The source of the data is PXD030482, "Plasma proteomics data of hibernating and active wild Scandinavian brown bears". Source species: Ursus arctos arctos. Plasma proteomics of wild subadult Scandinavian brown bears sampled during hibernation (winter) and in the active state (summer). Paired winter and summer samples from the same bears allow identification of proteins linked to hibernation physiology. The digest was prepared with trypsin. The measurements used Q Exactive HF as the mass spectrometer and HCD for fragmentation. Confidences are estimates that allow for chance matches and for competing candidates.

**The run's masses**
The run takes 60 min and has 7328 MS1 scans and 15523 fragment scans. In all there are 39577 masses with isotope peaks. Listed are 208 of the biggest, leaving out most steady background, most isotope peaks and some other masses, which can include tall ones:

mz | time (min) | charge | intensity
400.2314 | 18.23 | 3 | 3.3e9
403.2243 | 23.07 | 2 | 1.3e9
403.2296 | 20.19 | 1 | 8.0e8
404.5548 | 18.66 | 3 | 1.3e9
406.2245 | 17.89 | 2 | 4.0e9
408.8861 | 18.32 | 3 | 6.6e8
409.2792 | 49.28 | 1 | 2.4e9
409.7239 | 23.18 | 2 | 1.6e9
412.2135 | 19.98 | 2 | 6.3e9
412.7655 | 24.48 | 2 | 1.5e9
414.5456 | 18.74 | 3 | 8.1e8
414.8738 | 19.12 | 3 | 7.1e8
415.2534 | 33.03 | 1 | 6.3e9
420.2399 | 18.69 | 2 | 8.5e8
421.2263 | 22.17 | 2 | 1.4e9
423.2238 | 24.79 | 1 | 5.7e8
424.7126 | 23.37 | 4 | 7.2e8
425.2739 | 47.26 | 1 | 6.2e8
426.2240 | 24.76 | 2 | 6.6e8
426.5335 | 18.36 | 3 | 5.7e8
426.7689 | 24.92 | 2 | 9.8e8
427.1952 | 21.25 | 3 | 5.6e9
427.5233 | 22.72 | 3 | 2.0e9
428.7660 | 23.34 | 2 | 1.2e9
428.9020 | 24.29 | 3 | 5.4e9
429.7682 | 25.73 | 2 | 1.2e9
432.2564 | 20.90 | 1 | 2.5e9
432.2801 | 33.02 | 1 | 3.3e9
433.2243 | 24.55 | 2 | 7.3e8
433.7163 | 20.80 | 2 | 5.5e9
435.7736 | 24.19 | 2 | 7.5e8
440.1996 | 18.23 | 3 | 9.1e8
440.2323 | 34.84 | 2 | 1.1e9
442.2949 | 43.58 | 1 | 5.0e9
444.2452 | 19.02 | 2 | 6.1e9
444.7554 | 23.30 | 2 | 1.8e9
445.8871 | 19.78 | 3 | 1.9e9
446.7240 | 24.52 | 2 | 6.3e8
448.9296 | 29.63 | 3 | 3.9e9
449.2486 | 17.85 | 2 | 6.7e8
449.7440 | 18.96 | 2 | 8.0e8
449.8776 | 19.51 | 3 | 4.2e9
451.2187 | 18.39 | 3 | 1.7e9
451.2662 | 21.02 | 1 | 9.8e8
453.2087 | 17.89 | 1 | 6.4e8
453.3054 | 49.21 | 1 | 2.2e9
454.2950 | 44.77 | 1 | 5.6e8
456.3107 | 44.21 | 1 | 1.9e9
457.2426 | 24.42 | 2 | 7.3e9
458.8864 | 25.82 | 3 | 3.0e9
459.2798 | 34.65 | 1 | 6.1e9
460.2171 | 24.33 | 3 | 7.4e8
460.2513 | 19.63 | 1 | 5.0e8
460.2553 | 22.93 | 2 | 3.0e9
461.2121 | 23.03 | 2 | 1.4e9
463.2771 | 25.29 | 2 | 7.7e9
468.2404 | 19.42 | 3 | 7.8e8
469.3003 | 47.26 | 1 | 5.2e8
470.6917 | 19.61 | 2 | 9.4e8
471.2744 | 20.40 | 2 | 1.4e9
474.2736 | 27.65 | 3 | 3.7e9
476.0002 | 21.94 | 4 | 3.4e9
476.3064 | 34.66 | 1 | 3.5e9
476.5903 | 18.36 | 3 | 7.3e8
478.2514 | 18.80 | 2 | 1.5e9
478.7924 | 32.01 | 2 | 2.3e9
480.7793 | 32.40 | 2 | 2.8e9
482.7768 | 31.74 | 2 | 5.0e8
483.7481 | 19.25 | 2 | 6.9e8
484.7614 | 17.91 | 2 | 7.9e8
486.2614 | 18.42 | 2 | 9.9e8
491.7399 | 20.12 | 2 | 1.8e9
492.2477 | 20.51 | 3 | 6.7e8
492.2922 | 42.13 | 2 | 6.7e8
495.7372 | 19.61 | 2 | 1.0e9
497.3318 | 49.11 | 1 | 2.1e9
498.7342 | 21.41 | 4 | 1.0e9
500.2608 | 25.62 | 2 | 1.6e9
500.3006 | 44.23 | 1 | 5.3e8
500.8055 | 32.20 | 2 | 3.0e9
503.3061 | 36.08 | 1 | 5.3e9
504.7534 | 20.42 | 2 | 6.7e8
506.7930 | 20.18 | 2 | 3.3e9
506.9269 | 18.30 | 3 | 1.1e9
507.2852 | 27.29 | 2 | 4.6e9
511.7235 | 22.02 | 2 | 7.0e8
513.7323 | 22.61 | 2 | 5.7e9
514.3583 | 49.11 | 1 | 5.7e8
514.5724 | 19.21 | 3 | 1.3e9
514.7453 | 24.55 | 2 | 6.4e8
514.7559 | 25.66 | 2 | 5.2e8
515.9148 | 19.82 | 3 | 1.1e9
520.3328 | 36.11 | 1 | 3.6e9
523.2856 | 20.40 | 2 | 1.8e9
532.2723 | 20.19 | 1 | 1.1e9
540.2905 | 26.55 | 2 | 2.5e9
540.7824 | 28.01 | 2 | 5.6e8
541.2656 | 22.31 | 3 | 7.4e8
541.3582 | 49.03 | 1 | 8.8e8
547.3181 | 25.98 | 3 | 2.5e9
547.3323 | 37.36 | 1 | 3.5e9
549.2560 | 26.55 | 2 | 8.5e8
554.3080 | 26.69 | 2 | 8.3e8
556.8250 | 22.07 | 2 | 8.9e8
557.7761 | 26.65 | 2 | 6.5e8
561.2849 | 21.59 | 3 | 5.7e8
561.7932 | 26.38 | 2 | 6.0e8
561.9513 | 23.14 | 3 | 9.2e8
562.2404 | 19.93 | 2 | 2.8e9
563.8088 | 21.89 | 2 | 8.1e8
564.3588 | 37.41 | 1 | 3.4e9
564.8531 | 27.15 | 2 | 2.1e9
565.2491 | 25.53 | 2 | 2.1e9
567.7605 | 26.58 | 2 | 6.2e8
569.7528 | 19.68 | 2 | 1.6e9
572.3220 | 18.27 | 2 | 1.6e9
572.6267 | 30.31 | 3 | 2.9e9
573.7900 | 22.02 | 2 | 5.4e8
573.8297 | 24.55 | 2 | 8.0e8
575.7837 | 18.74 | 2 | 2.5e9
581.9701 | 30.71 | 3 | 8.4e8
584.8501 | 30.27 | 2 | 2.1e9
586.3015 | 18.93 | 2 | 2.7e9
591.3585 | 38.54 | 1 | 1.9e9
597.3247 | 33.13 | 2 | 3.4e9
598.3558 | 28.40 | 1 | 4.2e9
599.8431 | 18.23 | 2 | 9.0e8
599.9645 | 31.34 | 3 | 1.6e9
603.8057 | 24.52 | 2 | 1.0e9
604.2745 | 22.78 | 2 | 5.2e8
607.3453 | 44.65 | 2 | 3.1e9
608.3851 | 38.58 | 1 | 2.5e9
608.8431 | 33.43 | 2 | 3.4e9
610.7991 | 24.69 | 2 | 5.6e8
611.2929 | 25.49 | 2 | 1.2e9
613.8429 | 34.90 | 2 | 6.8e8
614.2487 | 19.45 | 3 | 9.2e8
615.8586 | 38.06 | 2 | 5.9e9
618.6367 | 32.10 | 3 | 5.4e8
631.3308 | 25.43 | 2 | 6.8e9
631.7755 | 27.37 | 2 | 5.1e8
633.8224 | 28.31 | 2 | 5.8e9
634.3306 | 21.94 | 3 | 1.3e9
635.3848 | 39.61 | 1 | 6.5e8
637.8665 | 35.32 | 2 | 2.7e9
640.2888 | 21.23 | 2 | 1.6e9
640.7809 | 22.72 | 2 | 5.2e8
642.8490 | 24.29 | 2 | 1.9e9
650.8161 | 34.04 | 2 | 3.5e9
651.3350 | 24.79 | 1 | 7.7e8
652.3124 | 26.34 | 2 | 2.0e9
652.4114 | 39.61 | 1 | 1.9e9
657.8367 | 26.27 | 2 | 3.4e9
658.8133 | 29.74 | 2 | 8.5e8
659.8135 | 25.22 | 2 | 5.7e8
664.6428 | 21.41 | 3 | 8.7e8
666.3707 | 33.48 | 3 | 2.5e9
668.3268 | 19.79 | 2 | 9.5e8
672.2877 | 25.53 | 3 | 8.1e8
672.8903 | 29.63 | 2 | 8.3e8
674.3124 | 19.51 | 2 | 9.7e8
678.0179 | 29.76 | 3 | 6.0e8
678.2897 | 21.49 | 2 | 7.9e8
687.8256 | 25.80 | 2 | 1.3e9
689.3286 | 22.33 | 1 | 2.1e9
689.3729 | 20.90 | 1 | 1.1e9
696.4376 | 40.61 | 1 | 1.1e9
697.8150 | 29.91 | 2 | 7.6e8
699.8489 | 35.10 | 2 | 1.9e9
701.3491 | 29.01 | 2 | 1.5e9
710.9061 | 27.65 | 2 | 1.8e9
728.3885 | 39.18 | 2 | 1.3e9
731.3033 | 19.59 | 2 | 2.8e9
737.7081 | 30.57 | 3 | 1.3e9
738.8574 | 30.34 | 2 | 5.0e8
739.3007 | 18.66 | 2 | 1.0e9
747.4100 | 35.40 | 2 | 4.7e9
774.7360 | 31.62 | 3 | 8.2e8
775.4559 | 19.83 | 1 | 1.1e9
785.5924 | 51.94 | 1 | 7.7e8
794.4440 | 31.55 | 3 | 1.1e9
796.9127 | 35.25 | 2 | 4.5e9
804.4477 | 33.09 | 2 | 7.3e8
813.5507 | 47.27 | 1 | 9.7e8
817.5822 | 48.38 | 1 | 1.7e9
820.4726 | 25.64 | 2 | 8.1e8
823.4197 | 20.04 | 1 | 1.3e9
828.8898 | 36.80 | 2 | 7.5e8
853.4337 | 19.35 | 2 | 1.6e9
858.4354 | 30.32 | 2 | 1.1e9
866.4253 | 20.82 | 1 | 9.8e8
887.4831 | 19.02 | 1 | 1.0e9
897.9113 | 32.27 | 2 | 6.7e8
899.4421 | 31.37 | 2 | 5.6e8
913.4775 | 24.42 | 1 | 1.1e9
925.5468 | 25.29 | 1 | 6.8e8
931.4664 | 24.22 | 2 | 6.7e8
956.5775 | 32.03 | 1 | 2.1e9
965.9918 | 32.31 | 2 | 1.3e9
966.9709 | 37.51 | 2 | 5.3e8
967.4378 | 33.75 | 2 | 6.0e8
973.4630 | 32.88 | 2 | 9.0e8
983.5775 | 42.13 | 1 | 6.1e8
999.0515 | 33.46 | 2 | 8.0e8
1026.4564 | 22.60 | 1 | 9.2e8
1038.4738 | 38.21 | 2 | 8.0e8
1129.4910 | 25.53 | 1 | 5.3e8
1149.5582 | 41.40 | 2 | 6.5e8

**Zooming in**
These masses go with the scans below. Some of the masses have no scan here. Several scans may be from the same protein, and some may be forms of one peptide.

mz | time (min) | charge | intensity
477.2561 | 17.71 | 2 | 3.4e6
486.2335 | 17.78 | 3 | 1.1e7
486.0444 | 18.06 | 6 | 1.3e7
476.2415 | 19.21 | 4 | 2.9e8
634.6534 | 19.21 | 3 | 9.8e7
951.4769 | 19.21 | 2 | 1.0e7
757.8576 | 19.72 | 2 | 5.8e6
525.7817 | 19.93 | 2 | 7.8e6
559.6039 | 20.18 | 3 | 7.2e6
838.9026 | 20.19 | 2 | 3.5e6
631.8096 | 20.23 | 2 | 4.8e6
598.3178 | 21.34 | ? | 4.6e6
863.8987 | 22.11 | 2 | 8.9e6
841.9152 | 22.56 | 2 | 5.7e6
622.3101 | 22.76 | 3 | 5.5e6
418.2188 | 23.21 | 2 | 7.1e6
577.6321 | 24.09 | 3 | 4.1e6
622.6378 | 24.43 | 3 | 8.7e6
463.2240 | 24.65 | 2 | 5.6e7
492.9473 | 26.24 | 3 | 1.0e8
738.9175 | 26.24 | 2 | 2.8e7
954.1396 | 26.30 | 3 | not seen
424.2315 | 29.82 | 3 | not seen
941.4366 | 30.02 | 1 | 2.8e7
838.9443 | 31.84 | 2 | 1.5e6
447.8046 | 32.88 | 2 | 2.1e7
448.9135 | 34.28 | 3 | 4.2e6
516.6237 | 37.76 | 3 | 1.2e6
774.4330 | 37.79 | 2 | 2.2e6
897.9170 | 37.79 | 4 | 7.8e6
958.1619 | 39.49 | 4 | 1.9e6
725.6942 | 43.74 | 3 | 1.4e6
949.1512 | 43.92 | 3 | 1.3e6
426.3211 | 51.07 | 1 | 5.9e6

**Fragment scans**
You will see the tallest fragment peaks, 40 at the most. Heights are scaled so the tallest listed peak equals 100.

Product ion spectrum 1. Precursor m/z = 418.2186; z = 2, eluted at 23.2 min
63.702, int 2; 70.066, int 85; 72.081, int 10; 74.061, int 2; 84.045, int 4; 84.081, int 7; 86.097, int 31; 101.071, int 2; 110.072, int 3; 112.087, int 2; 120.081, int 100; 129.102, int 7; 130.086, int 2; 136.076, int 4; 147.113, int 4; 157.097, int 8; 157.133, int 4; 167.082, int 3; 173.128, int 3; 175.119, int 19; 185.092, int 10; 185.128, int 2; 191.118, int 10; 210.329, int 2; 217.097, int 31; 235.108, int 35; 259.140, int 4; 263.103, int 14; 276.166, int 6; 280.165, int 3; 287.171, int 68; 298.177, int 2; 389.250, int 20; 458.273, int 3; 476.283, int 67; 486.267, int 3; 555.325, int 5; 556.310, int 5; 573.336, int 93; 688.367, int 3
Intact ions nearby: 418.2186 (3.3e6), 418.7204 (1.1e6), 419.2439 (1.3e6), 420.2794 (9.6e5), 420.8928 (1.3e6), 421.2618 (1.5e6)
Peak labels: 120.081 [immonium F] | 573.336 [y5] | 70.066 [immonium P] | 287.171 [y5^2] | 476.283 [y4] | 235.108 [a2] | 86.097 [immonium L/I] | 389.250 [y3] | 175.119 [y1] | 263.103 [b2] | 185.092 [int PS] | 157.097 [int PS-CO] | 276.166 [y2] | 555.325 [y5-H2O] | 556.310 [y5-NH3] | 259.140 [y2-NH3] | 280.165 [int PSL-H2O] | 167.082 [int PS-H2O] | 688.367 [y6] | 458.273 [y4-H2O] | 74.061 [immonium T] | 298.177 [int PSL] | 112.087 [immonium R-NH3]
Candidate peptides:
1. FDPSLTR 99%

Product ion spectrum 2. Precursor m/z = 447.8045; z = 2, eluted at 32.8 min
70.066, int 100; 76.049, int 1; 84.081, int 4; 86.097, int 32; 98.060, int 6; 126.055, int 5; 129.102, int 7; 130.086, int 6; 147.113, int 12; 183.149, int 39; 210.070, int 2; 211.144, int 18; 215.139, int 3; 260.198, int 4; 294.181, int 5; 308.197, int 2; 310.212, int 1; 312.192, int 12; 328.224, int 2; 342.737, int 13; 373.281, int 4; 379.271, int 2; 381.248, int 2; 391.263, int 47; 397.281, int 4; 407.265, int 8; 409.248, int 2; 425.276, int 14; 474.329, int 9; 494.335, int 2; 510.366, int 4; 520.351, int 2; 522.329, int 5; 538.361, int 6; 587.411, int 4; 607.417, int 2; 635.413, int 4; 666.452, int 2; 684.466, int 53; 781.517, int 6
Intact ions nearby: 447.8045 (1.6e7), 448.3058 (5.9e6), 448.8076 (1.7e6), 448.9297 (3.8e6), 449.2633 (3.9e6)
Peak labels: 70.066 [immonium P] | 684.466 [y6] | 391.263 [y7^2] | 183.149 [a2] | 86.097 [immonium L/I] | 211.144 [b2] | 425.276 [int PLTL] | 342.737 [y6^2] | 147.113 [y1] | 312.192 [int PLT] | 474.329 [y4] | 129.102 [y1-H2O] | 781.517 [y7] | 538.361 [int PLTLL] | 130.086 [y1-NH3] | 522.329 [b5] | 294.181 [int PLT-H2O] | 587.411 [y5] | 635.413 [b6] | 84.081 [immonium K-NH3] | 373.281 [y3] | 260.198 [y2] | 215.139 [int LT] | 666.452 [y6-H2O] | 308.197 [b3] | 494.335 [a5] | 607.417 [a6] | 409.248 [int PPLT] | 328.224 [int LTL] | 310.212 [int LTL-H2O]
Candidate peptides:
1. LPPLTLLK 99%

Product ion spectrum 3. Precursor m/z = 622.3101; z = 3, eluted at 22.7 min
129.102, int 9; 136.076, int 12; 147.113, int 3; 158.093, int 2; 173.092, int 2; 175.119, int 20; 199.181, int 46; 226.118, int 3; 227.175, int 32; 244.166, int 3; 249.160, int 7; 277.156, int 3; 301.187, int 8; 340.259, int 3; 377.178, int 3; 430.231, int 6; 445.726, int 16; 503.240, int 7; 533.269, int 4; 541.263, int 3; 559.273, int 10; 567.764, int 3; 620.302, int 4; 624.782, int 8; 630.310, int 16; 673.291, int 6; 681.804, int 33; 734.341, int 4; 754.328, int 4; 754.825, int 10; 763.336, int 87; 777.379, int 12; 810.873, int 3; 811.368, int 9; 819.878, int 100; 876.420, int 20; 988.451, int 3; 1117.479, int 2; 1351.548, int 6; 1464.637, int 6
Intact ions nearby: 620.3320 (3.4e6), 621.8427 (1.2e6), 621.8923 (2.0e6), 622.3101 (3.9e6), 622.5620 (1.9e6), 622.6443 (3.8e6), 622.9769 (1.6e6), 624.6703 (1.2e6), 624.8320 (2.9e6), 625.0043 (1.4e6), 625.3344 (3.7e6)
Peak labels: 819.878 [y14^2] | 763.336 [y13^2] | 199.181 [a2] | 681.804 [y12^2] | 227.175 [b2] | 175.119 [y1] | 876.420 [y15^2] | 445.726 [y8^2] | 136.076 [immonium Y] | 754.825 [y13-NH3^2] | 811.368 [y14-NH3^2] | 624.782 [y11^2] | 249.160 [int IY-CO] | 673.291 [y12-NH3^2] | 533.269 [y5] | 620.302 [y6] | 754.328 [y13-H2O^2] | 734.341 [y7] | 810.873 [y14-H2O^2] | 377.178 [y3] | 277.156 [int IY] | 340.259 [b3] | 158.093 [y1-NH3]
Candidate peptides:
1. LLIYNDENRNSGVSDR 99%

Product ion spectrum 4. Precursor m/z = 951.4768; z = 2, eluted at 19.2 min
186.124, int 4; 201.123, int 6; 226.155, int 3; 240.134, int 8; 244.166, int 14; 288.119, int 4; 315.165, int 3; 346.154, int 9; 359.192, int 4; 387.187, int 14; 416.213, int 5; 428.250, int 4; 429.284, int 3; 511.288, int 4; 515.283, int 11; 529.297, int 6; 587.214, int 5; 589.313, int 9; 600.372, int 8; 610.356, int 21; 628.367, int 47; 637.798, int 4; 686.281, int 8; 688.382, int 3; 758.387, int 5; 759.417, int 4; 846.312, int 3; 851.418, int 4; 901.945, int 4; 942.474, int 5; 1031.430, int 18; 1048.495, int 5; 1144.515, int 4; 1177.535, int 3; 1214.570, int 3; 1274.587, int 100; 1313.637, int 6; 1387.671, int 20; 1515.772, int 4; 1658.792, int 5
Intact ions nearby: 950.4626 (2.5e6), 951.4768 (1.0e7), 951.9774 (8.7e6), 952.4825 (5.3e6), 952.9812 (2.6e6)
Peak labels: 1274.587 [y11] | 628.367 [b6] | 610.356 [b6-H2O] | 1387.671 [y12] | 387.187 [b4] | 244.166 [y2] | 515.283 [b5] | 346.154 [int C[+57.0215]GK] | 589.313 [y5] | 600.372 [a6] | 240.134 [b3-H2O] | 686.281 [int PEC[+57.0215]EAV] | 201.123 [b2] | 1313.637 [b12] | 587.214 [int PEC[+57.0215]EA] | 1048.495 [y9] | 758.387 [y13^2] | 1658.792 [b15] | 942.474 [precursor-H2O^2] | 416.213 [int TGEK] | 901.945 [y16^2] | 288.119 [int TGE] | 759.417 [y7] | 359.192 [a4] | 428.250 [int GEKL] | 851.418 [y15^2] | 637.798 [y11^2] | 186.124 [int GK] | 1515.772 [y13] | 226.155 [y2-H2O] | 429.284 [y4] | 315.165 [int GEK] | 1214.570 [b11] | 1177.535 [y10] | 688.382 [y6]
Candidate peptides:
1. VTGEKLPEC[+57.0215]EAVC[+57.0215]GKPK 99%

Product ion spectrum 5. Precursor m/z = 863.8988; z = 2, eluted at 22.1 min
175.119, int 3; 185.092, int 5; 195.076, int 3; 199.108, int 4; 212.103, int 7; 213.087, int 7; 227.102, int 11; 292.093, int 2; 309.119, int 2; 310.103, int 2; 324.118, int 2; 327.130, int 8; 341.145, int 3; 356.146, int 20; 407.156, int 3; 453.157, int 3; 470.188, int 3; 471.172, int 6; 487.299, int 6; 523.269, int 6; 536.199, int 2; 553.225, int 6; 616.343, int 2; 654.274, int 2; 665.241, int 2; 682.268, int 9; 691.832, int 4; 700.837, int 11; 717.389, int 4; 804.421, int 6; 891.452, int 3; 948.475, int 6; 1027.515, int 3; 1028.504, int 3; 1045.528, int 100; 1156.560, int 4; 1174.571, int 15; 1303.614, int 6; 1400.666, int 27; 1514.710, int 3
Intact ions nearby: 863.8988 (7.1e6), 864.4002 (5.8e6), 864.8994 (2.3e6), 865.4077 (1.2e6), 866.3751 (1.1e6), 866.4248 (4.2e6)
Peak labels: 1045.528 [y10] | 1400.666 [y13] | 356.146 [int PEE] | 1174.571 [y11] | 227.102 [int PE] | 700.837 [y13^2] | 682.268 [b6] | 327.130 [b3] | 213.087 [b2] | 212.103 [int PN] | 523.269 [y10^2] | 948.475 [y9] | 804.421 [y7] | 1303.614 [y12] | 487.299 [y4] | 553.225 [b5] | 185.092 [a2] | 691.832 [y13-H2O^2] | 717.389 [y6] | 1156.560 [y11-H2O] | 199.108 [int PE-CO] | 891.452 [y8] | 407.156 [b4-NH3] | 195.076 [b2-H2O] | 1028.504 [y10-NH3] | 470.188 [int NPEE] | 175.119 [y1] | 1514.710 [y14] | 341.145 [int NPE] | 1027.515 [y10-H2O] | 310.103 [b3-NH3] | 536.199 [b5-NH3] | 616.343 [y5] | 309.119 [b3-H2O] | 665.241 [b6-NH3] | 654.274 [a6]
Candidate peptides:
1. DPNPEEPGSSTEAQIR 99%

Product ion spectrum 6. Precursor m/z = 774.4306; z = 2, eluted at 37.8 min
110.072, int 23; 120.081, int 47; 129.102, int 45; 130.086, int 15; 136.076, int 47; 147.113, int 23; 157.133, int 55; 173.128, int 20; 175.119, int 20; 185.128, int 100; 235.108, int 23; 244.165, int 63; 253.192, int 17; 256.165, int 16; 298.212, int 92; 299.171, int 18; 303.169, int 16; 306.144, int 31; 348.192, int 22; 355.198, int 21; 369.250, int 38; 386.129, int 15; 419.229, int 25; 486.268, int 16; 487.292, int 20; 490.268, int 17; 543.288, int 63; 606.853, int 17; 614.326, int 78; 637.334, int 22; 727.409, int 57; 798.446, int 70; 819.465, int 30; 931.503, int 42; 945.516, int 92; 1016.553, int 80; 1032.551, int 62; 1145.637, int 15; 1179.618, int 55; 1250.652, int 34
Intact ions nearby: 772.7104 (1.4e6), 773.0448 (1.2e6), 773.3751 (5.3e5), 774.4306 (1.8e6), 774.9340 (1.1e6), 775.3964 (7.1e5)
Peak labels: 185.128 [b2] | 945.516 [y9] | 298.212 [b3] | 1016.553 [y10] | 614.326 [y6] | 798.446 [y8] | 244.165 [y2] | 543.288 [y5] | 727.409 [y7] | 1179.618 [y11] | 157.133 [a2] | 120.081 [immonium F] | 136.076 [immonium Y] | 129.102 [y1-H2O] | 369.250 [b4] | 1250.652 [y12] | 306.144 [int AYA] | 419.229 [int LAYA] | 147.113 [y1] | 235.108 [int AY] | 348.192 [int LAY] | 355.198 [y3-NH3] | 256.165 [int ALA] | 486.268 [y4] | 130.086 [y1-NH3]
Candidate peptides:
1. ALLAYAFALAGNQPK 99%

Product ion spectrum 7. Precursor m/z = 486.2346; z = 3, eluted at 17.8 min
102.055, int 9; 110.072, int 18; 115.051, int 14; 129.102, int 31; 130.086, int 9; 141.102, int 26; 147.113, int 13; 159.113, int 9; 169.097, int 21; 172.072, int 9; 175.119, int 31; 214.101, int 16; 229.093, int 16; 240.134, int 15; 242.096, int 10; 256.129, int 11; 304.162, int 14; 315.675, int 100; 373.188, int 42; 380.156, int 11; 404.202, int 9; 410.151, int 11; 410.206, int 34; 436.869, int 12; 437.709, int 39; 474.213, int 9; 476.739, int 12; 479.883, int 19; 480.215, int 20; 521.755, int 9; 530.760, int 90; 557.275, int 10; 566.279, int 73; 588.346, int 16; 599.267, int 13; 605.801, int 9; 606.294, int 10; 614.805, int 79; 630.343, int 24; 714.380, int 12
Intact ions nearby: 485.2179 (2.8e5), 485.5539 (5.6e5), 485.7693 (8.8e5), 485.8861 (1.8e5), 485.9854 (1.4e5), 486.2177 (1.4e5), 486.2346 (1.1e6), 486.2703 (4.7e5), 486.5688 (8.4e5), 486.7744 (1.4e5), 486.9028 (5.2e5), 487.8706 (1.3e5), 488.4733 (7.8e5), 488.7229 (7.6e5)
Peak labels: 315.675 [y6^2] | 530.760 [y10^2] | 614.805 [y12^2] | 566.279 [y11^2] | 373.188 [y7^2] | 437.709 [y8^2] | 410.206 [y12^3] | 175.119 [y1] | 141.102 [int PA-CO] | 630.343 [y6] | 169.097 [int PA] | 229.093 [b3] | 115.051 [b2] | 599.267 [int PASVEN[+0.9840]] | 380.156 [b5-NH3] | 256.129 [int PAS] | 557.275 [y11-H2O^2] | 606.294 [y12-NH3^2] | 605.801 [y12-H2O^2] | 102.055 [immonium E] | 172.072 [int GN] | 521.755 [y10-H2O^2]
Candidate peptides:
1. GGNPASVEN[+0.9840]GNAGRR 99%

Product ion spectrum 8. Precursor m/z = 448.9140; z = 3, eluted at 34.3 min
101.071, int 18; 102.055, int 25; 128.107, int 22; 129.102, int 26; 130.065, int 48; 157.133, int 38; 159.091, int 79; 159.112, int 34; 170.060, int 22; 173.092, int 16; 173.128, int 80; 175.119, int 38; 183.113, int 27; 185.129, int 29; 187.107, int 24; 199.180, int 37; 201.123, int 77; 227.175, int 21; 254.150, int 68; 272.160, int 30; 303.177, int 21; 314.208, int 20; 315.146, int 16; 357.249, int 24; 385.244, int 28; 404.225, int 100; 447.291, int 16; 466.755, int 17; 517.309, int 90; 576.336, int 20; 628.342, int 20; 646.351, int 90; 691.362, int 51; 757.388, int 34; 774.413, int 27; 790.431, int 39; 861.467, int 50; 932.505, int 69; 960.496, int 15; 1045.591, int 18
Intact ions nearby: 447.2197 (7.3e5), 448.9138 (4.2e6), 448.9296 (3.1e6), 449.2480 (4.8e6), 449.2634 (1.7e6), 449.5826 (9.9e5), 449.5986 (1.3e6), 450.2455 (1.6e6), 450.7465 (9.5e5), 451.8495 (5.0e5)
Peak labels: 404.225 [y3] | 646.351 [y5] | 517.309 [y4] | 173.128 [a2] | 159.091 [immonium W] | 201.123 [b2] | 254.150 [b3-H2O] | 175.119 [y1] | 157.133 [int AI-CO] | 757.388 [y6-NH3] | 272.160 [b3] | 185.129 [int AI] | 385.244 [b4] | 183.113 [b2-H2O] | 774.413 [y6] | 102.055 [immonium E] | 357.249 [a4] | 303.177 [y2] | 628.342 [y5-H2O] | 101.071 [immonium Q] | 315.146 [int WQ] | 173.092 [int TA] | 960.496 [y7]
Candidate peptides:
1. VTAIWQELTQR 99%
Probable second peptide in the scan: VSLLAAVDEATKK (3+), giving 187.107 [b2] | 447.291 [y4] | 576.336 [y5] | 691.362 [y6] | 790.431 [y7] | 861.467 [y8] | 932.505 [y9] | 1045.591 [y10]

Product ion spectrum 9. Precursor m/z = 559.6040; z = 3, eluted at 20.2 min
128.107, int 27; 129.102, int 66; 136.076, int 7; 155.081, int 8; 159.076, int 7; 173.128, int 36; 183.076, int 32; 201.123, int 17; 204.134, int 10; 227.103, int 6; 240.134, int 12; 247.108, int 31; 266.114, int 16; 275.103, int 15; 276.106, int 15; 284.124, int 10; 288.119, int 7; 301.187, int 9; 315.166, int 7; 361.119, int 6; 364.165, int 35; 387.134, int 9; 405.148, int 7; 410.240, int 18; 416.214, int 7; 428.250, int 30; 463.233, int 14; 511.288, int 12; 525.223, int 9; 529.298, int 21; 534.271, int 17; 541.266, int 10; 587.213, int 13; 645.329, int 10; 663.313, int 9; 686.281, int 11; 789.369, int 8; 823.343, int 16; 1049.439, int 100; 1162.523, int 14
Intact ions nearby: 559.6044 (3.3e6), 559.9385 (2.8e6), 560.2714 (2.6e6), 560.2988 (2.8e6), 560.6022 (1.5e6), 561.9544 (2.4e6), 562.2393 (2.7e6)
Compared with scan 4, this peptide measures about 225.15 Da lighter. Shared peaks include scan 4's b2. Shifted by that mass: scan 4's y4 to 204.134 (y2 here), y5 to 364.165 (y3 here), y6 to 463.233 (y4 here), y7 to 534.271 (y5 here), y9 to 823.343 (y7 here).
Peak labels: 1049.439 [y9] | 129.102 [y1-H2O] | 173.128 [a2] | 364.165 [y3] | 428.250 [int GEKL] | 201.123 [b2] | 534.271 [y5] | 823.343 [y7] | 463.233 [y4] | 1162.523 [y10] | 587.213 [int PEC[+57.0215]EA] | 240.134 [b3-H2O] | 686.281 [int PEC[+57.0215]EAV] | 204.134 [y2] | 663.313 [y6] | 525.223 [y9^2] | 387.134 [int PEC[+57.0215]] | 789.369 [y14^2] | 416.214 [int TGEK] | 315.166 [int GEK] | 288.119 [int TGE] | 159.076 [int TG] | 227.103 [int PE] | 361.119 [int C[+57.0215]EA]
Candidate peptides:
1. VTGEKLPEC[+57.0215]EAVC[+57.0215]GK 99%

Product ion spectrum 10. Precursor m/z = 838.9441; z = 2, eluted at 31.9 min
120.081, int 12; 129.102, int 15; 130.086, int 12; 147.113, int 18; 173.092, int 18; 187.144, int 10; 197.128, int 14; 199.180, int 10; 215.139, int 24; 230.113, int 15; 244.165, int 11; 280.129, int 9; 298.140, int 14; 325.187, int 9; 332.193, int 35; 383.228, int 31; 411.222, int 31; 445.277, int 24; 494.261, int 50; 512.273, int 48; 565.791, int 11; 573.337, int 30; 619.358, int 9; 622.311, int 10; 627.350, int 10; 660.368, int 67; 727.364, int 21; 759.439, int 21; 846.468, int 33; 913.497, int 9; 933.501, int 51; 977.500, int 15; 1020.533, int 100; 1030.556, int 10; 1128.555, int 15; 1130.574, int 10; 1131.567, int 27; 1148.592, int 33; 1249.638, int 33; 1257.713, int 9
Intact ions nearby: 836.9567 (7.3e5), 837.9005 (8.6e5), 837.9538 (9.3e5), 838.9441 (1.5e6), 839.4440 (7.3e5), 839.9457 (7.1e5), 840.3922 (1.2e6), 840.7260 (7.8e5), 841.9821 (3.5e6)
Peak labels: 1020.533 [y11] | 660.368 [y7] | 933.501 [y10] | 512.273 [b5-NH3] | 332.193 [y3] | 1249.638 [y13] | 1148.592 [y12] | 846.468 [y9] | 411.222 [b4-NH3] | 573.337 [y6] | 1131.567 [y12-NH3] | 445.277 [y4] | 215.139 [int LT] | 727.364 [b7-NH3] | 759.439 [y8] | 147.113 [y1] | 230.113 [int TQ] | 129.102 [y1-H2O] | 298.140 [b3-NH3] | 197.128 [int LT-H2O] | 130.086 [y1-NH3] | 565.791 [y12-H2O^2] | 187.144 [int LT-CO] | 1130.574 [y12-H2O]
Candidate peptides:
1. QSVLTQSSSVSGALGQK 75%
2. anything else 25%

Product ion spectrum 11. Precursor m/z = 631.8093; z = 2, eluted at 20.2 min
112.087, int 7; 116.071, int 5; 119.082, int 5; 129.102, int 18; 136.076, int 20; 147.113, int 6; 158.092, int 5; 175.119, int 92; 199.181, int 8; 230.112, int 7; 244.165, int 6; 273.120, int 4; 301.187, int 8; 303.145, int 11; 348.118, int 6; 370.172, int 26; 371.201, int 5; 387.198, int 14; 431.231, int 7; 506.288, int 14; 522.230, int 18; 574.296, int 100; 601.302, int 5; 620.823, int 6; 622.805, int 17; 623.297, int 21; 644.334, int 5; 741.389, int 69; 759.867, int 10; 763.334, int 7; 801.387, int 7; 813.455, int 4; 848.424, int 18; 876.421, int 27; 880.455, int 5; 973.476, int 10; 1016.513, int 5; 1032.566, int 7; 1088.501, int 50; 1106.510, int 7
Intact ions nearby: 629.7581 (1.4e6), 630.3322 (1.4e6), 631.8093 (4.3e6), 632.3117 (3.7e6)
Peak labels: 574.296 [y10^2] | 175.119 [y1] | 741.389 [y7] | 1088.501 [b10] | 876.421 [b8] | 370.172 [y3-NH3] | 623.297 [precursor-NH3^2] | 136.076 [immonium Y] | 848.424 [a8] | 522.230 [b4] | 622.805 [precursor-H2O^2] | 387.198 [y3] | 973.476 [b9] | 112.087 [immonium R-NH3] | 763.334 [b7] | 348.118 [b3-H2O] | 158.092 [y1-NH3] | 371.201 [y7^2] | 880.455 [y8-NH3] | 644.334 [y6] | 273.120 [y2-NH3]
Candidate peptides:
1. DSYRPSGIPDR 75%
2. anything else 25%

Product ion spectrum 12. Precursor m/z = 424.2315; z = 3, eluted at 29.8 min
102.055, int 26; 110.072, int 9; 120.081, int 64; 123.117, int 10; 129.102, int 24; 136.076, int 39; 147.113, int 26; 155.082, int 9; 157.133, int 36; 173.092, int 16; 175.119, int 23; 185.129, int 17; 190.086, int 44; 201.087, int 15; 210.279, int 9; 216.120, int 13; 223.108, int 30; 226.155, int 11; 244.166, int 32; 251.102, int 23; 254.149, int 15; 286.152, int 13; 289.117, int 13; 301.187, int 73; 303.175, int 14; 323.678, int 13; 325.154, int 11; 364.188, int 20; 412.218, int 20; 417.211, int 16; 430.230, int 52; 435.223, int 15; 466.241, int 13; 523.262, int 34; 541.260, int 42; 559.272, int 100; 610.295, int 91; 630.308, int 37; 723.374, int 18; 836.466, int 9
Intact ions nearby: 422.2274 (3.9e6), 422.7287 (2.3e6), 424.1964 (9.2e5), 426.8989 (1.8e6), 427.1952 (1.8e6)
Peak labels: 610.295 [y5] | 136.076 [immonium Y] | 157.133 [a2] | 523.262 [y4] | 244.166 [a3] | 175.119 [y1] | 364.188 [int ISY] | 723.374 [y6] | 185.129 [b2] | 417.211 [b4-H2O] | 254.149 [b3-H2O] | 435.223 [b4] | 303.175 [y2] | 466.241 [y3] | 286.152 [y2-NH3] | 836.466 [y7]
Candidate peptides:
1. AISYLISGYQR 99%

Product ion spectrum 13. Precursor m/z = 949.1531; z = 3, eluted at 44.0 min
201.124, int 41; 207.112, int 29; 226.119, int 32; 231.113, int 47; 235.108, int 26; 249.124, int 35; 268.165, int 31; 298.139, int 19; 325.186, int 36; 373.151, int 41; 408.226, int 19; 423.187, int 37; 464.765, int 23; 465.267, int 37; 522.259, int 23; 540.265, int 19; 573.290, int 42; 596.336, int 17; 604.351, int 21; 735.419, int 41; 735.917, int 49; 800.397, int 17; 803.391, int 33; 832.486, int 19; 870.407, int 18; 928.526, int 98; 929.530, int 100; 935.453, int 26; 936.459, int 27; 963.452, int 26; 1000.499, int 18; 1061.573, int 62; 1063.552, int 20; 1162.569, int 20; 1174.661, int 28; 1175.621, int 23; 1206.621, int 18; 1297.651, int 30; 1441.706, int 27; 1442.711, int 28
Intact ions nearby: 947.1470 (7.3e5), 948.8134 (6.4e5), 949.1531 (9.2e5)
Peak labels: 1061.573 [y9] | 207.112 [a2] | 1174.661 [y10] | 235.108 [b2]
Candidate peptides:
1. SFAQAQSHIFVETSHITNALTWLSR picked at isotope +1 55%
2. anything else 45%

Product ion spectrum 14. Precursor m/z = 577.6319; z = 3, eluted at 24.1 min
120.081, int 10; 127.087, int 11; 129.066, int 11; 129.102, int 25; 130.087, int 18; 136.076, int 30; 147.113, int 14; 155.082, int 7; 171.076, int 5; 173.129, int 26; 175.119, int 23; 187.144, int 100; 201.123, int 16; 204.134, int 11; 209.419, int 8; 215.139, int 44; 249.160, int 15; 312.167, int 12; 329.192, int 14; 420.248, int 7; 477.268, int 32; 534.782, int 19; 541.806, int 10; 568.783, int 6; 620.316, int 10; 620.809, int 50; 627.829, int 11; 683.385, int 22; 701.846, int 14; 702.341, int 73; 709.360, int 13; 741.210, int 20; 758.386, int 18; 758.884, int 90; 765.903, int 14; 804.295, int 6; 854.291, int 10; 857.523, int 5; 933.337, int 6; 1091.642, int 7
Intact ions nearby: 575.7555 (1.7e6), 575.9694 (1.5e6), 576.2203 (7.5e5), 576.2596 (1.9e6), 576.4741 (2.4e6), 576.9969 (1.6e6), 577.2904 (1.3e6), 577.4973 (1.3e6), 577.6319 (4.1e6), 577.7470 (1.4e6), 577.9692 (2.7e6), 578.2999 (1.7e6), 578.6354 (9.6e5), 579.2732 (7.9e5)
Peak labels: 187.144 [a2] | 758.884 [y14^2] | 702.341 [y13^2] | 620.809 [y12^2] | 215.139 [b2] | 477.268 [y9^2] | 136.076 [immonium Y] | 175.119 [y1] | 683.385 [y7] | 534.782 [y10^2] | 701.846 [b13^2] | 329.192 [y3] | 312.167 [y3-NH3] | 127.087 [int PG-CO] | 420.248 [y8^2] | 155.082 [int PG]
Candidate peptides:
1. TIIYGDN[+0.9840]NRPSGIPGR 90%
2. TIIYGDNN[+0.9840]RPSGIPGR 10%

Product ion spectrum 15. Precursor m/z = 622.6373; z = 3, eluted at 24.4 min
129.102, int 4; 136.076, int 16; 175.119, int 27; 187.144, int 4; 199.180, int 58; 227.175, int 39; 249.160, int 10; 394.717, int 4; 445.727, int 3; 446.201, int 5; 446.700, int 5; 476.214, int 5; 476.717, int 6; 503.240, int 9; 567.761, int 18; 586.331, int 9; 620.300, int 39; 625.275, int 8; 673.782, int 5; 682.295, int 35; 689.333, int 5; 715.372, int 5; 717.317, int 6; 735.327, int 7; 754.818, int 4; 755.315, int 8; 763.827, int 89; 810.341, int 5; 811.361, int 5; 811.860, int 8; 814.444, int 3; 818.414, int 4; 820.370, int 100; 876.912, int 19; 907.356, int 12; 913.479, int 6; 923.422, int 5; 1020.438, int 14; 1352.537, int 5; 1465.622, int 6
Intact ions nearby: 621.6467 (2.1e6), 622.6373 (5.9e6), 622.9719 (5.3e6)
Against scan 3, the neutral mass is about 0.98 Da heavier. The peaks in common include scan 3's b2, y1 and y6. Moved by the same mass, divided by the ion's charge: scan 3's y7 to 735.327, y11^2 to 625.275, y12^2 to 682.295, y13^2 to 763.827, y14^2 to 820.370.
Peak labels: 820.370 [y14^2] | 763.827 [y13^2] | 199.180 [a2] | 227.175 [b2] | 620.300 [y6] | 682.295 [y12^2] | 175.119 [y1] | 876.912 [y15^2] | 567.761 [y10^2] | 136.076 [immonium Y] | 503.240 [y9^2] | 625.275 [y11^2] | 755.315 [y13-NH3^2] | 811.860 [y14-NH3^2] | 735.327 [y7] | 717.317 [y7-H2O] | 715.372 [b6-NH3] | 673.782 [y12-NH3^2] | 811.361 [y14-H2O^2] | 754.818 [y13-H2O^2]
Candidate peptides:
1. LLIYNDENRN[+0.9840]SGVSDR 90%
2. LLIYNDEN[+0.9840]RNSGVSDR 5%

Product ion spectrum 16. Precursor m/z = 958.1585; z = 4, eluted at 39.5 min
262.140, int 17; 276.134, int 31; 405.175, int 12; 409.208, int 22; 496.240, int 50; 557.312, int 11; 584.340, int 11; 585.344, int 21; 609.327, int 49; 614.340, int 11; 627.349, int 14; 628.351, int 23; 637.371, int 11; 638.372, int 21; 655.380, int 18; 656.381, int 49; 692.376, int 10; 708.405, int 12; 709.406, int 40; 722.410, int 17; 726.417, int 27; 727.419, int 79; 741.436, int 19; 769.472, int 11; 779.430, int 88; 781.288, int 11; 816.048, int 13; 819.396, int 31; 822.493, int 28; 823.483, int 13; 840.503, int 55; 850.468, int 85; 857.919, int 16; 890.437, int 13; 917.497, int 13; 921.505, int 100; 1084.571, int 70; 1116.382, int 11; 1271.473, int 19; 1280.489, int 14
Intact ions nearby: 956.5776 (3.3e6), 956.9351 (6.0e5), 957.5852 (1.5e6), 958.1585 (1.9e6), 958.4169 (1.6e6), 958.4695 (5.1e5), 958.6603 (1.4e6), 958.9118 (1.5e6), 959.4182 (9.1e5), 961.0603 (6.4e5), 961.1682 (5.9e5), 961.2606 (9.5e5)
Peak labels: 921.505 [y9] | 779.430 [y7] | 850.468 [y8] | 1084.571 [y10] | 496.240 [y4] | 609.327 [y5] | 276.134 [b2] | 409.208 [y3] | 722.410 [y6] | 262.140 [y2] | 1280.489 [b23^2] | 405.175 [b3] | 781.288 [b6] | 1116.382 [b9]
Candidate peptides:
1. FQEDTC[+57.0215]YGDAGSAFAVHDQDEDTWYAAGILSFDK 90%

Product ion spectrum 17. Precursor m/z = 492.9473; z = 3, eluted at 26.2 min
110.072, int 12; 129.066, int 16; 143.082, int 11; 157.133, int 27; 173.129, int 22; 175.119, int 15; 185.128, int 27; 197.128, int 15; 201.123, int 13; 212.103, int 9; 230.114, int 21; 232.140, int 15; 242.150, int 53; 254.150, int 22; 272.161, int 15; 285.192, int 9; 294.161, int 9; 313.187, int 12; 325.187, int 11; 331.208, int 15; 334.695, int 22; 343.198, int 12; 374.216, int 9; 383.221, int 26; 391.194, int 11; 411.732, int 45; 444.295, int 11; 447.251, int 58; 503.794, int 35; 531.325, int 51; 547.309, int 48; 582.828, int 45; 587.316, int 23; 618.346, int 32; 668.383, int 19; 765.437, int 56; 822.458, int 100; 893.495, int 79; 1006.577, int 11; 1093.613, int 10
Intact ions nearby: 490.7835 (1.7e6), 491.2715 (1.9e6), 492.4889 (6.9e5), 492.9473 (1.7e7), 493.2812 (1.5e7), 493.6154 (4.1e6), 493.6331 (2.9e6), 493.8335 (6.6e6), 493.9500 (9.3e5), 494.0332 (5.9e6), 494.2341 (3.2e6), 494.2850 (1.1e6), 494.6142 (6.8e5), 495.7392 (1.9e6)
Peak labels: 822.458 [y8] | 893.495 [y9] | 447.251 [y9^2] | 765.437 [y7] | 242.150 [b3] | 531.325 [y5] | 547.309 [y11^2] | 411.732 [y8^2] | 582.828 [y12^2] | 503.794 [y10^2] | 618.346 [y13^2] | 185.128 [int AL] | 157.133 [int AL-CO] | 383.221 [y7^2] | 334.695 [y6^2] | 254.150 [int ASL-H2O] | 173.129 [int SL-CO] | 230.114 [int AAS] | 668.383 [y6] | 129.066 [b2] | 232.140 [y2] | 175.119 [y1] | 331.208 [y3] | 272.161 [int ASL] | 201.123 [int SL] | 110.072 [immonium H] | 343.198 [int LAAS] | 313.187 [b4] | 444.295 [y4] | 143.082 [int AA] | 1006.577 [y10] | 1093.613 [y11] | 374.216 [y7-H2O^2] | 285.192 [a4] | 212.103 [int AAS-H2O]
Candidate peptides:
1. GALAASLAGPHSIVGR 99%

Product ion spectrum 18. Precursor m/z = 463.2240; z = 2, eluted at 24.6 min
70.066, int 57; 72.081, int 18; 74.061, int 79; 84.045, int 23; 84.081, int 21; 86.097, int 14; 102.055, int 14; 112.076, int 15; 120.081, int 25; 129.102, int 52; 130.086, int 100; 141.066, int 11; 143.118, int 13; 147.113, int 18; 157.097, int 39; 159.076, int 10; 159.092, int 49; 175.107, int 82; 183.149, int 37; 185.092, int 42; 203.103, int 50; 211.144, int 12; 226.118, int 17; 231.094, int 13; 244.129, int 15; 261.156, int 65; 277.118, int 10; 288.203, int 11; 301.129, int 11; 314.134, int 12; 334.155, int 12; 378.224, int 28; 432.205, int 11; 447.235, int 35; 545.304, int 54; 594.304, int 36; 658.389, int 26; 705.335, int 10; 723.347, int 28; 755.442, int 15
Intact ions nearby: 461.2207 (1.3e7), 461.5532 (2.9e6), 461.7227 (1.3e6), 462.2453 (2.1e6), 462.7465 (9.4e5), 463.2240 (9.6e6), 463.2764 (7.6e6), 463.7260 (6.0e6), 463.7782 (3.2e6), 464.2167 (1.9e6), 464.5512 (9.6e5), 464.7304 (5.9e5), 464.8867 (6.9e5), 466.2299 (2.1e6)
Peak labels: 130.086 [y1-NH3] | 175.107 [a2] | 74.061 [a1] | 261.156 [y2] | 129.102 [y1-H2O] | 203.103 [b2] | 159.092 [immonium W] | 185.092 [b2-H2O] | 594.304 [y4] | 447.235 [y3] | 723.347 [y5] | 120.081 [immonium F] | 84.045 [immonium E-H2O] | 84.081 [immonium K-NH3] | 147.113 [y1] | 244.129 [y2-NH3] | 102.055 [immonium E] | 334.155 [int FW] | 314.134 [b3-H2O] | 301.129 [int WN] | 277.118 [int EF] | 705.335 [y5-H2O]
Candidate peptides:
1. TTEFWNK 99%

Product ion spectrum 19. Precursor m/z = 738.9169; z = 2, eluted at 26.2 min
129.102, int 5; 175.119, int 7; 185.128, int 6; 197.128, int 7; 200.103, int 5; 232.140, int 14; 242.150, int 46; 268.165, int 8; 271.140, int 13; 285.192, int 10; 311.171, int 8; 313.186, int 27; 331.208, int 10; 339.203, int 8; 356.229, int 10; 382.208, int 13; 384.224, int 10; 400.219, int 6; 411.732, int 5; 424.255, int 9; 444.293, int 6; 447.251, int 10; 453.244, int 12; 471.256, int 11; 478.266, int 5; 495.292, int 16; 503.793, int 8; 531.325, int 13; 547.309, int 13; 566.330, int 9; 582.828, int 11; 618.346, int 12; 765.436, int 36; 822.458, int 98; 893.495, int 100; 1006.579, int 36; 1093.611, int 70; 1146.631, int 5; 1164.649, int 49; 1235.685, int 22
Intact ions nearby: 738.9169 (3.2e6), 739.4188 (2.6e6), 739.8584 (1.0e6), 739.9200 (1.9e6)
Same neutral mass as scan 17, at another charge and at about the same time. Shared peaks include scan 17's y9, y9^2, y10, y10^2, y11, y11^2, y12^2 and y13^2.
Peak labels: 893.495 [y9] | 822.458 [y8] | 1093.611 [y11] | 1164.649 [y12] | 242.150 [b3] | 765.436 [y7] | 1006.579 [y10] | 313.186 [b4] | 1235.685 [y13] | 232.140 [y2] | 531.325 [y5] | 547.309 [y11^2] | 618.346 [y13^2] | 453.244 [b6-H2O] | 582.828 [y12^2] | 471.256 [b6] | 285.192 [a4] | 447.251 [y9^2] | 356.229 [a5] | 384.224 [b5] | 331.208 [y3] | 566.330 [b7-H2O] | 339.203 [int LAGP] | 503.793 [y10^2] | 175.119 [y1] | 444.293 [y4] | 185.128 [int AL] | 1146.631 [b13] | 411.732 [y8^2]
Candidate peptides:
1. GALAASLAGPHSIVGR 99%

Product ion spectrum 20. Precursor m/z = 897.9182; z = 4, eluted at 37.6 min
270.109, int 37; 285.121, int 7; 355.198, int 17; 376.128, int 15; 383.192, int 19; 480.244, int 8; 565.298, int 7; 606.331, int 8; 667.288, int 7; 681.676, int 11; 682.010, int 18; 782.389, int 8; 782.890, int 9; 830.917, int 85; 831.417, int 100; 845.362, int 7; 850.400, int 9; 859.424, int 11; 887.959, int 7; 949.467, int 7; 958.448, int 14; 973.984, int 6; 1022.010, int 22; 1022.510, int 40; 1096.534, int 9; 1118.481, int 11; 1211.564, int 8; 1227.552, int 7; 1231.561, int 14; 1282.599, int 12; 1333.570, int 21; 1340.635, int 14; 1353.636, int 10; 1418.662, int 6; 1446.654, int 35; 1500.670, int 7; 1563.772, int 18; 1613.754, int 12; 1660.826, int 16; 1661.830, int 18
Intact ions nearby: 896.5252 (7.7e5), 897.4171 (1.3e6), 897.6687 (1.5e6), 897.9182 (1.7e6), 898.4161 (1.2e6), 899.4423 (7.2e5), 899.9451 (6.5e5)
Peak labels: -
Candidate peptides: unassigned

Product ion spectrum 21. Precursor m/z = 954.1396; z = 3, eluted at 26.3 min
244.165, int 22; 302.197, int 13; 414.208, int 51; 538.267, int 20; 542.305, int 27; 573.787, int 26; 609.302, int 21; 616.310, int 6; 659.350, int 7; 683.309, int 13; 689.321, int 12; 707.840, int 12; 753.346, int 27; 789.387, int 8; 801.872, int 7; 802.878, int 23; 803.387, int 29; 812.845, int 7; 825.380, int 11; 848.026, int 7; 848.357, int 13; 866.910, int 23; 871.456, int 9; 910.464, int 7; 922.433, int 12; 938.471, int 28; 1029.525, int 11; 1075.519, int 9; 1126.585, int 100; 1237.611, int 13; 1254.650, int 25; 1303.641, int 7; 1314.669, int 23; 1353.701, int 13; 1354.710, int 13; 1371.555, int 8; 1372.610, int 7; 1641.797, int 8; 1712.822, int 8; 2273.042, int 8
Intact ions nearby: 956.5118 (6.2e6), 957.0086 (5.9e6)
Peak labels: 1126.585 [y11] | 414.208 [b4] | 938.471 [b10] | 542.305 [y5] | 753.346 [b15^2] | 573.787 [b12^2] | 1254.650 [y12] | 866.910 [b17^2] | 802.878 [b16^2] | 609.302 [b13^2] | 538.267 [b11^2] | 683.309 [b7] | 1237.611 [y12-NH3] | 1354.710 [y13 13C] | 1353.701 [y13] | 689.321 [b14^2] | 825.380 [b9] | 1029.525 [y10] | 1075.519 [b11] | 871.456 [y8] | 1712.822 [y16] | 1641.797 [y15]
Candidate peptides:
1. RAADGPDAALHAAC[+57.0215]QVQPSATLDAAQPR picked at isotope +2 99%

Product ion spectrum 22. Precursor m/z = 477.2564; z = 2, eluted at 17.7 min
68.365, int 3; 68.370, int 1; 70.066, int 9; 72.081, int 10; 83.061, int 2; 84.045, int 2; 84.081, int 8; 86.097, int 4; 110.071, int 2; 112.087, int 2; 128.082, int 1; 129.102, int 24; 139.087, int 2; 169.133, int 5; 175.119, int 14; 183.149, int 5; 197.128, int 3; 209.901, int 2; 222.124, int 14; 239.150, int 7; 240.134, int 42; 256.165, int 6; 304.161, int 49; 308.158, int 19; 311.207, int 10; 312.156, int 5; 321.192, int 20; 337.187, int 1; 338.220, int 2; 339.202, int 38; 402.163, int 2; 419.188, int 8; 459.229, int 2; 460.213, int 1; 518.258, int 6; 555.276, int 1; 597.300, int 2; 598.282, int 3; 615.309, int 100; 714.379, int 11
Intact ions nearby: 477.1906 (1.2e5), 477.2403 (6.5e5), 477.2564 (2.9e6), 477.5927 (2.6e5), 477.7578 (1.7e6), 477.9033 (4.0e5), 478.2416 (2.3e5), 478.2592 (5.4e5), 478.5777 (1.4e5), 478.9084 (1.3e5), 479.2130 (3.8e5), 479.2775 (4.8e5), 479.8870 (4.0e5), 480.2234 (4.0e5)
Peak labels: 615.309 [y5] | 304.161 [y2] | 240.134 [b2] | 339.202 [b3] | 321.192 [b3-H2O] | 308.158 [y5^2] | 222.124 [b2-H2O] | 175.119 [y1] | 714.379 [y6] | 72.081 [immonium V] | 311.207 [a3] | 70.066 [immonium P] | 84.081 [immonium K-NH3] | 419.188 [y3] | 518.258 [y4] | 312.156 [int PVD] | 169.133 [int VP-CO] | 598.282 [y5-NH3] | 197.128 [int VP] | 84.045 [a1] | 402.163 [y3-NH3] | 597.300 [y5-H2O] | 112.087 [immonium R-NH3]
Candidate peptides:
1. [-17.0265]-QKVPVDER 99%

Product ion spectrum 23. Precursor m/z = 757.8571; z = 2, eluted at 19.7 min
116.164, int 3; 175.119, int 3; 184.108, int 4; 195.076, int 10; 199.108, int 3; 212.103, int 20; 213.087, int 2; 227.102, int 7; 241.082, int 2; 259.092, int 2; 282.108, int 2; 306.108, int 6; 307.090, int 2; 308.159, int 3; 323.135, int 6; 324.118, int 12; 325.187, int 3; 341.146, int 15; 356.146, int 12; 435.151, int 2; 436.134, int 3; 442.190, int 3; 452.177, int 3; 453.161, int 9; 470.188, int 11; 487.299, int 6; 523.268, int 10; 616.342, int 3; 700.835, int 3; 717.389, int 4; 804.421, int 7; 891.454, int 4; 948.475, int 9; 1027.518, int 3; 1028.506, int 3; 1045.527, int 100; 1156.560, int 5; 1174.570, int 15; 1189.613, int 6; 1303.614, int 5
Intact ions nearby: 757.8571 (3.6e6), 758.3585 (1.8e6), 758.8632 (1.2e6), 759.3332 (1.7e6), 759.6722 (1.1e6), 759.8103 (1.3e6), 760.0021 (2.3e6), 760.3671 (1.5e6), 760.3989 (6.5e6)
Against scan 5, this peptide measures about 212.08 Da lighter. Recurring here: that scan's y7, y8, y9, y10, y10^2, y11, y12 and y13^2. Moved by the same mass: scan 5's b5 to 341.146 (b3 here), b6 to 470.188 (b4 here).
Peak labels: 1045.527 [y10] | 212.103 [b2] | 341.146 [b3] | 1174.570 [y11] | 324.118 [b3-NH3] | 356.146 [int PEE] | 470.188 [b4] | 523.268 [y10^2] | 195.076 [b2-NH3] | 453.161 [b4-NH3] | 948.475 [y9] | 227.102 [int PE] | 804.421 [y7] | 323.135 [b3-H2O] | 487.299 [y4] | 1156.560 [y11-H2O] | 1303.614 [y12] | 891.454 [y8] | 717.389 [y6] | 184.108 [a2] | 175.119 [y1] | 1028.506 [y10-NH3] | 1027.518 [y10-H2O] | 452.177 [b4-H2O] | 199.108 [int PE-CO] | 700.835 [y13^2] | 616.342 [y5] | 442.190 [a4] | 241.082 [int EE-H2O] | 259.092 [int EE]
Candidate peptides:
1. NPEEPGSSTEAQIR 99%

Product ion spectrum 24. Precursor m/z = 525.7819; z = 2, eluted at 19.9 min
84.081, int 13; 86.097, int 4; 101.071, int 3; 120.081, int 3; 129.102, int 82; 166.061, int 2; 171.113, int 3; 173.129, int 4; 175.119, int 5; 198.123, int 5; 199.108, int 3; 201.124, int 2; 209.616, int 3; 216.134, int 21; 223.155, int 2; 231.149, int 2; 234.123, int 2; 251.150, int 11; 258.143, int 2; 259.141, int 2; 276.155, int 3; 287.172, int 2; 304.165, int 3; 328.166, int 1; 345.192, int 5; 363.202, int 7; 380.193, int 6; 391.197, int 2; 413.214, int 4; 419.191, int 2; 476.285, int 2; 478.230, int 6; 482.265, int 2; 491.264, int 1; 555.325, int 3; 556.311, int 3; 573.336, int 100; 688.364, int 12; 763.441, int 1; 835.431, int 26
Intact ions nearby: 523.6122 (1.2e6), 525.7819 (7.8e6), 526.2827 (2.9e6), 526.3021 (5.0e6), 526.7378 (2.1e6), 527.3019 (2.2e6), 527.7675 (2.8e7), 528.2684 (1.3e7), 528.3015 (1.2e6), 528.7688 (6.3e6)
Compared with scan 1, this peptide measures about 215.13 Da heavier. Recurring here: that scan's y1, y4, y5, y5^2 and y6. Shifted by that mass: scan 1's b2 to 478.230 (b4 here).
Peak labels: 573.336 [y5] | 835.431 [y7] | 216.134 [b2] | 84.081 [immonium K-NH3] | 688.364 [y6] | 363.202 [b3] | 478.230 [b4] | 198.123 [b2-H2O] | 345.192 [b3-H2O] | 175.119 [y1] | 173.129 [int SL-CO] | 86.097 [immonium L/I] | 199.108 [b2-NH3] | 556.311 [y5-NH3] | 555.325 [y5-H2O] | 120.081 [immonium F] | 482.265 [y8^2] | 287.172 [y5^2] | 476.285 [y4] | 391.197 [int KFD] | 201.124 [int SL] | 259.141 [y2-NH3]
Candidate peptides:
1. SKFDPSLTR 99%

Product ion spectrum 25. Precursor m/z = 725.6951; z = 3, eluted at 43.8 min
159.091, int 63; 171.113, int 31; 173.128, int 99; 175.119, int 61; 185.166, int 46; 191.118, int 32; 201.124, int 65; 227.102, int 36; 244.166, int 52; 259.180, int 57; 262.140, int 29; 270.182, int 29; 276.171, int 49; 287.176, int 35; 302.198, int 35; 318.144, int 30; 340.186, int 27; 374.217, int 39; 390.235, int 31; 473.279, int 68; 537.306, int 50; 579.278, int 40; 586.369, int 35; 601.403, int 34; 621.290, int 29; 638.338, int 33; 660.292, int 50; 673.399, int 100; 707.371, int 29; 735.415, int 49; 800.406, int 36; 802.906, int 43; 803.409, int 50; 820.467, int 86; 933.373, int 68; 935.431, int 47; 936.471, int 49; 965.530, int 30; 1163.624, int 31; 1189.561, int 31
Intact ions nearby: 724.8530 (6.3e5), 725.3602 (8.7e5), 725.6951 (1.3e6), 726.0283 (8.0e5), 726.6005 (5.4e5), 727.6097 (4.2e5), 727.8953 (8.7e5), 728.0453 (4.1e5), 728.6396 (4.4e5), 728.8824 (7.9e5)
Peak labels: 673.399 [y6] | 820.467 [y7] | 473.279 [y4] | 175.119 [y1] | 374.217 [y3] | 800.406 [y14^2] | 586.369 [y5]
Candidate peptides:
1. LAQDM[+15.9949]MAFTTDLFSLVAQR picked at isotope +1 45%
2. LAQDMM[+15.9949]AFTTDLFSLVAQR picked at isotope +1 45%

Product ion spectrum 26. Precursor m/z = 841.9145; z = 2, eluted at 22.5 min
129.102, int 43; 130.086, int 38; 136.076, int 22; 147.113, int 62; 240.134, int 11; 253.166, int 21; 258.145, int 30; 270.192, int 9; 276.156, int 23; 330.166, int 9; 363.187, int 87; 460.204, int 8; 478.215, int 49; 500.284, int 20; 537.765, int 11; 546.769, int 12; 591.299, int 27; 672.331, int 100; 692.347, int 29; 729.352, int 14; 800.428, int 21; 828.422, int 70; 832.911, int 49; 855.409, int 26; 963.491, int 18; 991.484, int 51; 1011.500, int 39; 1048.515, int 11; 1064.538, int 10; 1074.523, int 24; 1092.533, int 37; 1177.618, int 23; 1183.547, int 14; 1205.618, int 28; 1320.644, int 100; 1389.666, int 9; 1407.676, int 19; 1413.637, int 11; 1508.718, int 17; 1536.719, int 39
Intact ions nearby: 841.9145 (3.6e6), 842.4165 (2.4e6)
Peak labels: 672.331 [b6] | 1320.644 [b12] | 363.187 [y3] | 828.422 [b8] | 147.113 [y1] | 991.484 [b9] | 478.215 [y4] | 832.911 [precursor-H2O^2] | 129.102 [y1-H2O] | 1011.500 [y9] | 1536.719 [b14] | 130.086 [y1-NH3] | 1092.533 [b10] | 258.145 [y2-H2O] | 692.347 [y6] | 1205.618 [b11] | 591.299 [y5] | 855.409 [y7] | 1074.523 [b10-H2O] | 276.156 [y2] | 1177.618 [a11] | 136.076 [immonium Y] | 253.166 [b2-NH3] | 800.428 [a8] | 500.284 [b4] | 1407.676 [b13] | 963.491 [a9] | 1508.718 [a14] | 1183.547 [y11] | 729.352 [b7] | 546.769 [b10^2] | 537.765 [b10-H2O^2] | 1413.637 [y13] | 1064.538 [a10] | 330.166 [int TLN[+0.9840]] | 270.192 [b2] | 1389.666 [b13-H2O] | 460.204 [y4-H2O]
Candidate peptides:
1. LRTEGDGVYTLN[+0.9840]SEK 99%

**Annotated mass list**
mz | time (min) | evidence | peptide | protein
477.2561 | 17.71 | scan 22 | [-17.0265]-QKVPVDER | Haptoglobin (A0A452S2W8)
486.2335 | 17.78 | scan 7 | GGNPASVEN[+0.9840]GNAGRR | SOD3
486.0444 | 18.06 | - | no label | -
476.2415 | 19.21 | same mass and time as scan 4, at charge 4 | VTGEKLPEC[+57.0215]EAVC[+57.0215]GKPK | Haptoglobin (A0A452S2W8)
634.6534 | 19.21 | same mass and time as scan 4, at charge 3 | VTGEKLPEC[+57.0215]EAVC[+57.0215]GKPK | Haptoglobin (A0A452S2W8)
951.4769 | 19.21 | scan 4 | VTGEKLPEC[+57.0215]EAVC[+57.0215]GKPK | Haptoglobin (A0A452S2W8)
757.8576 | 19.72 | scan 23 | NPEEPGSSTEAQIR | SOD3
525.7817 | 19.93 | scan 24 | SKFDPSLTR | SERPINF2
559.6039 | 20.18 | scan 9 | VTGEKLPEC[+57.0215]EAVC[+57.0215]GK | Haptoglobin (A0A452S2W8)
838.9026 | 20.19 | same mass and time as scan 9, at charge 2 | VTGEKLPEC[+57.0215]EAVC[+57.0215]GK | Haptoglobin (A0A452S2W8)
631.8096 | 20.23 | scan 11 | DSYRPSGIPDR (uncertain) | -
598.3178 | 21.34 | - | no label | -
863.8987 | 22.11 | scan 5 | DPNPEEPGSSTEAQIR | SOD3
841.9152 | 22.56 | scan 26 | LRTEGDGVYTLN[+0.9840]SEK | Haptoglobin (A0A452S2W8)
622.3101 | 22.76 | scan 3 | LLIYNDENRNSGVSDR | Ig-like domain-containing protein (A0A452QJG8)
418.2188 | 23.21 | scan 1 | FDPSLTR | SERPINF2
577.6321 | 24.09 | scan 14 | TIIYGDN[+0.9840]NRPSGIPGR (site uncertain) | Ig-like domain-containing protein (A0A452R3D9)
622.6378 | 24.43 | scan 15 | LLIYNDENRN[+0.9840]SGVSDR (site uncertain) | Ig-like domain-containing protein (A0A452QJG8)
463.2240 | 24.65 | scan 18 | TTEFWNK | F10
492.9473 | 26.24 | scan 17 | GALAASLAGPHSIVGR | SOD3
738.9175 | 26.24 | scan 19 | GALAASLAGPHSIVGR | SOD3
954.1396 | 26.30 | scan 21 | RAADGPDAALHAAC[+57.0215]QVQPSATLDAAQPR picked at isotope +2 | a variant or close relative of SOD3
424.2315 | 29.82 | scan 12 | AISYLISGYQR | Pregnancy zone protein-like (A0A8M1H324)
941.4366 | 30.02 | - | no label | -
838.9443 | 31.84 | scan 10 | QSVLTQSSSVSGALGQK (uncertain) | -
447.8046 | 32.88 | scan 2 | LPPLTLLK | SERPINF2
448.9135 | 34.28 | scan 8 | VTAIWQELTQR | SOD3
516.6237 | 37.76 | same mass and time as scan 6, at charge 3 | ALLAYAFALAGNQPK | Pregnancy zone protein-like (A0A8M1H324)
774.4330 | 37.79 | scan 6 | ALLAYAFALAGNQPK | Pregnancy zone protein-like (A0A8M1H324)
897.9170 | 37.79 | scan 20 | no label | -
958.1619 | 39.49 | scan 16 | FQEDTC[+57.0215]YGDAGSAFAVHDQDEDTWYAAGILSFDK | Haptoglobin (A0A452S2W8)
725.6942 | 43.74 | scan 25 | LAQDM[+15.9949]MAFTTDLFSLVAQR picked at isotope +1 (site uncertain) | SERPINF2
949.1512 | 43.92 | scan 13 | SFAQAQSHIFVETSHITNALTWLSR picked at isotope +1 (uncertain) | Pregnancy zone protein-like (A0A8M1H324), if the peptide is right
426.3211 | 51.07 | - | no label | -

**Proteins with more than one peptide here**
- Scans 1, 2, 24 and 25: 4 peptides of Serpin family F member 2 (SERPINF2, A0A452RKW1, Ursus americanus). These scans cover residues 44-51, 82-100 and 243-251 of its 491 residues.
- Scans 4, 9, 16, 22 and 26: 5 peptides of Haptoglobin (A0A452S2W8, Ursus americanus). These scans cover residues 57-71, 77-93, 194-201 and 286-319 of its 346 residues.
- Scans 5, 7, 8, 17, 19, 21 and 23: 6 peptides of Superoxide dismutase [Cu-Zn] (SOD3, A0A452R3E5, Ursus americanus) or of its close relatives.
- Scans 6 and 12: 2 peptides of Pregnancy zone protein-like (LOC103669182, A0A8M1H324, Ursus maritimus). These scans cover residues 1006-1016 and 1149-1163 of its 1478 residues. Scan 13 may belong here too.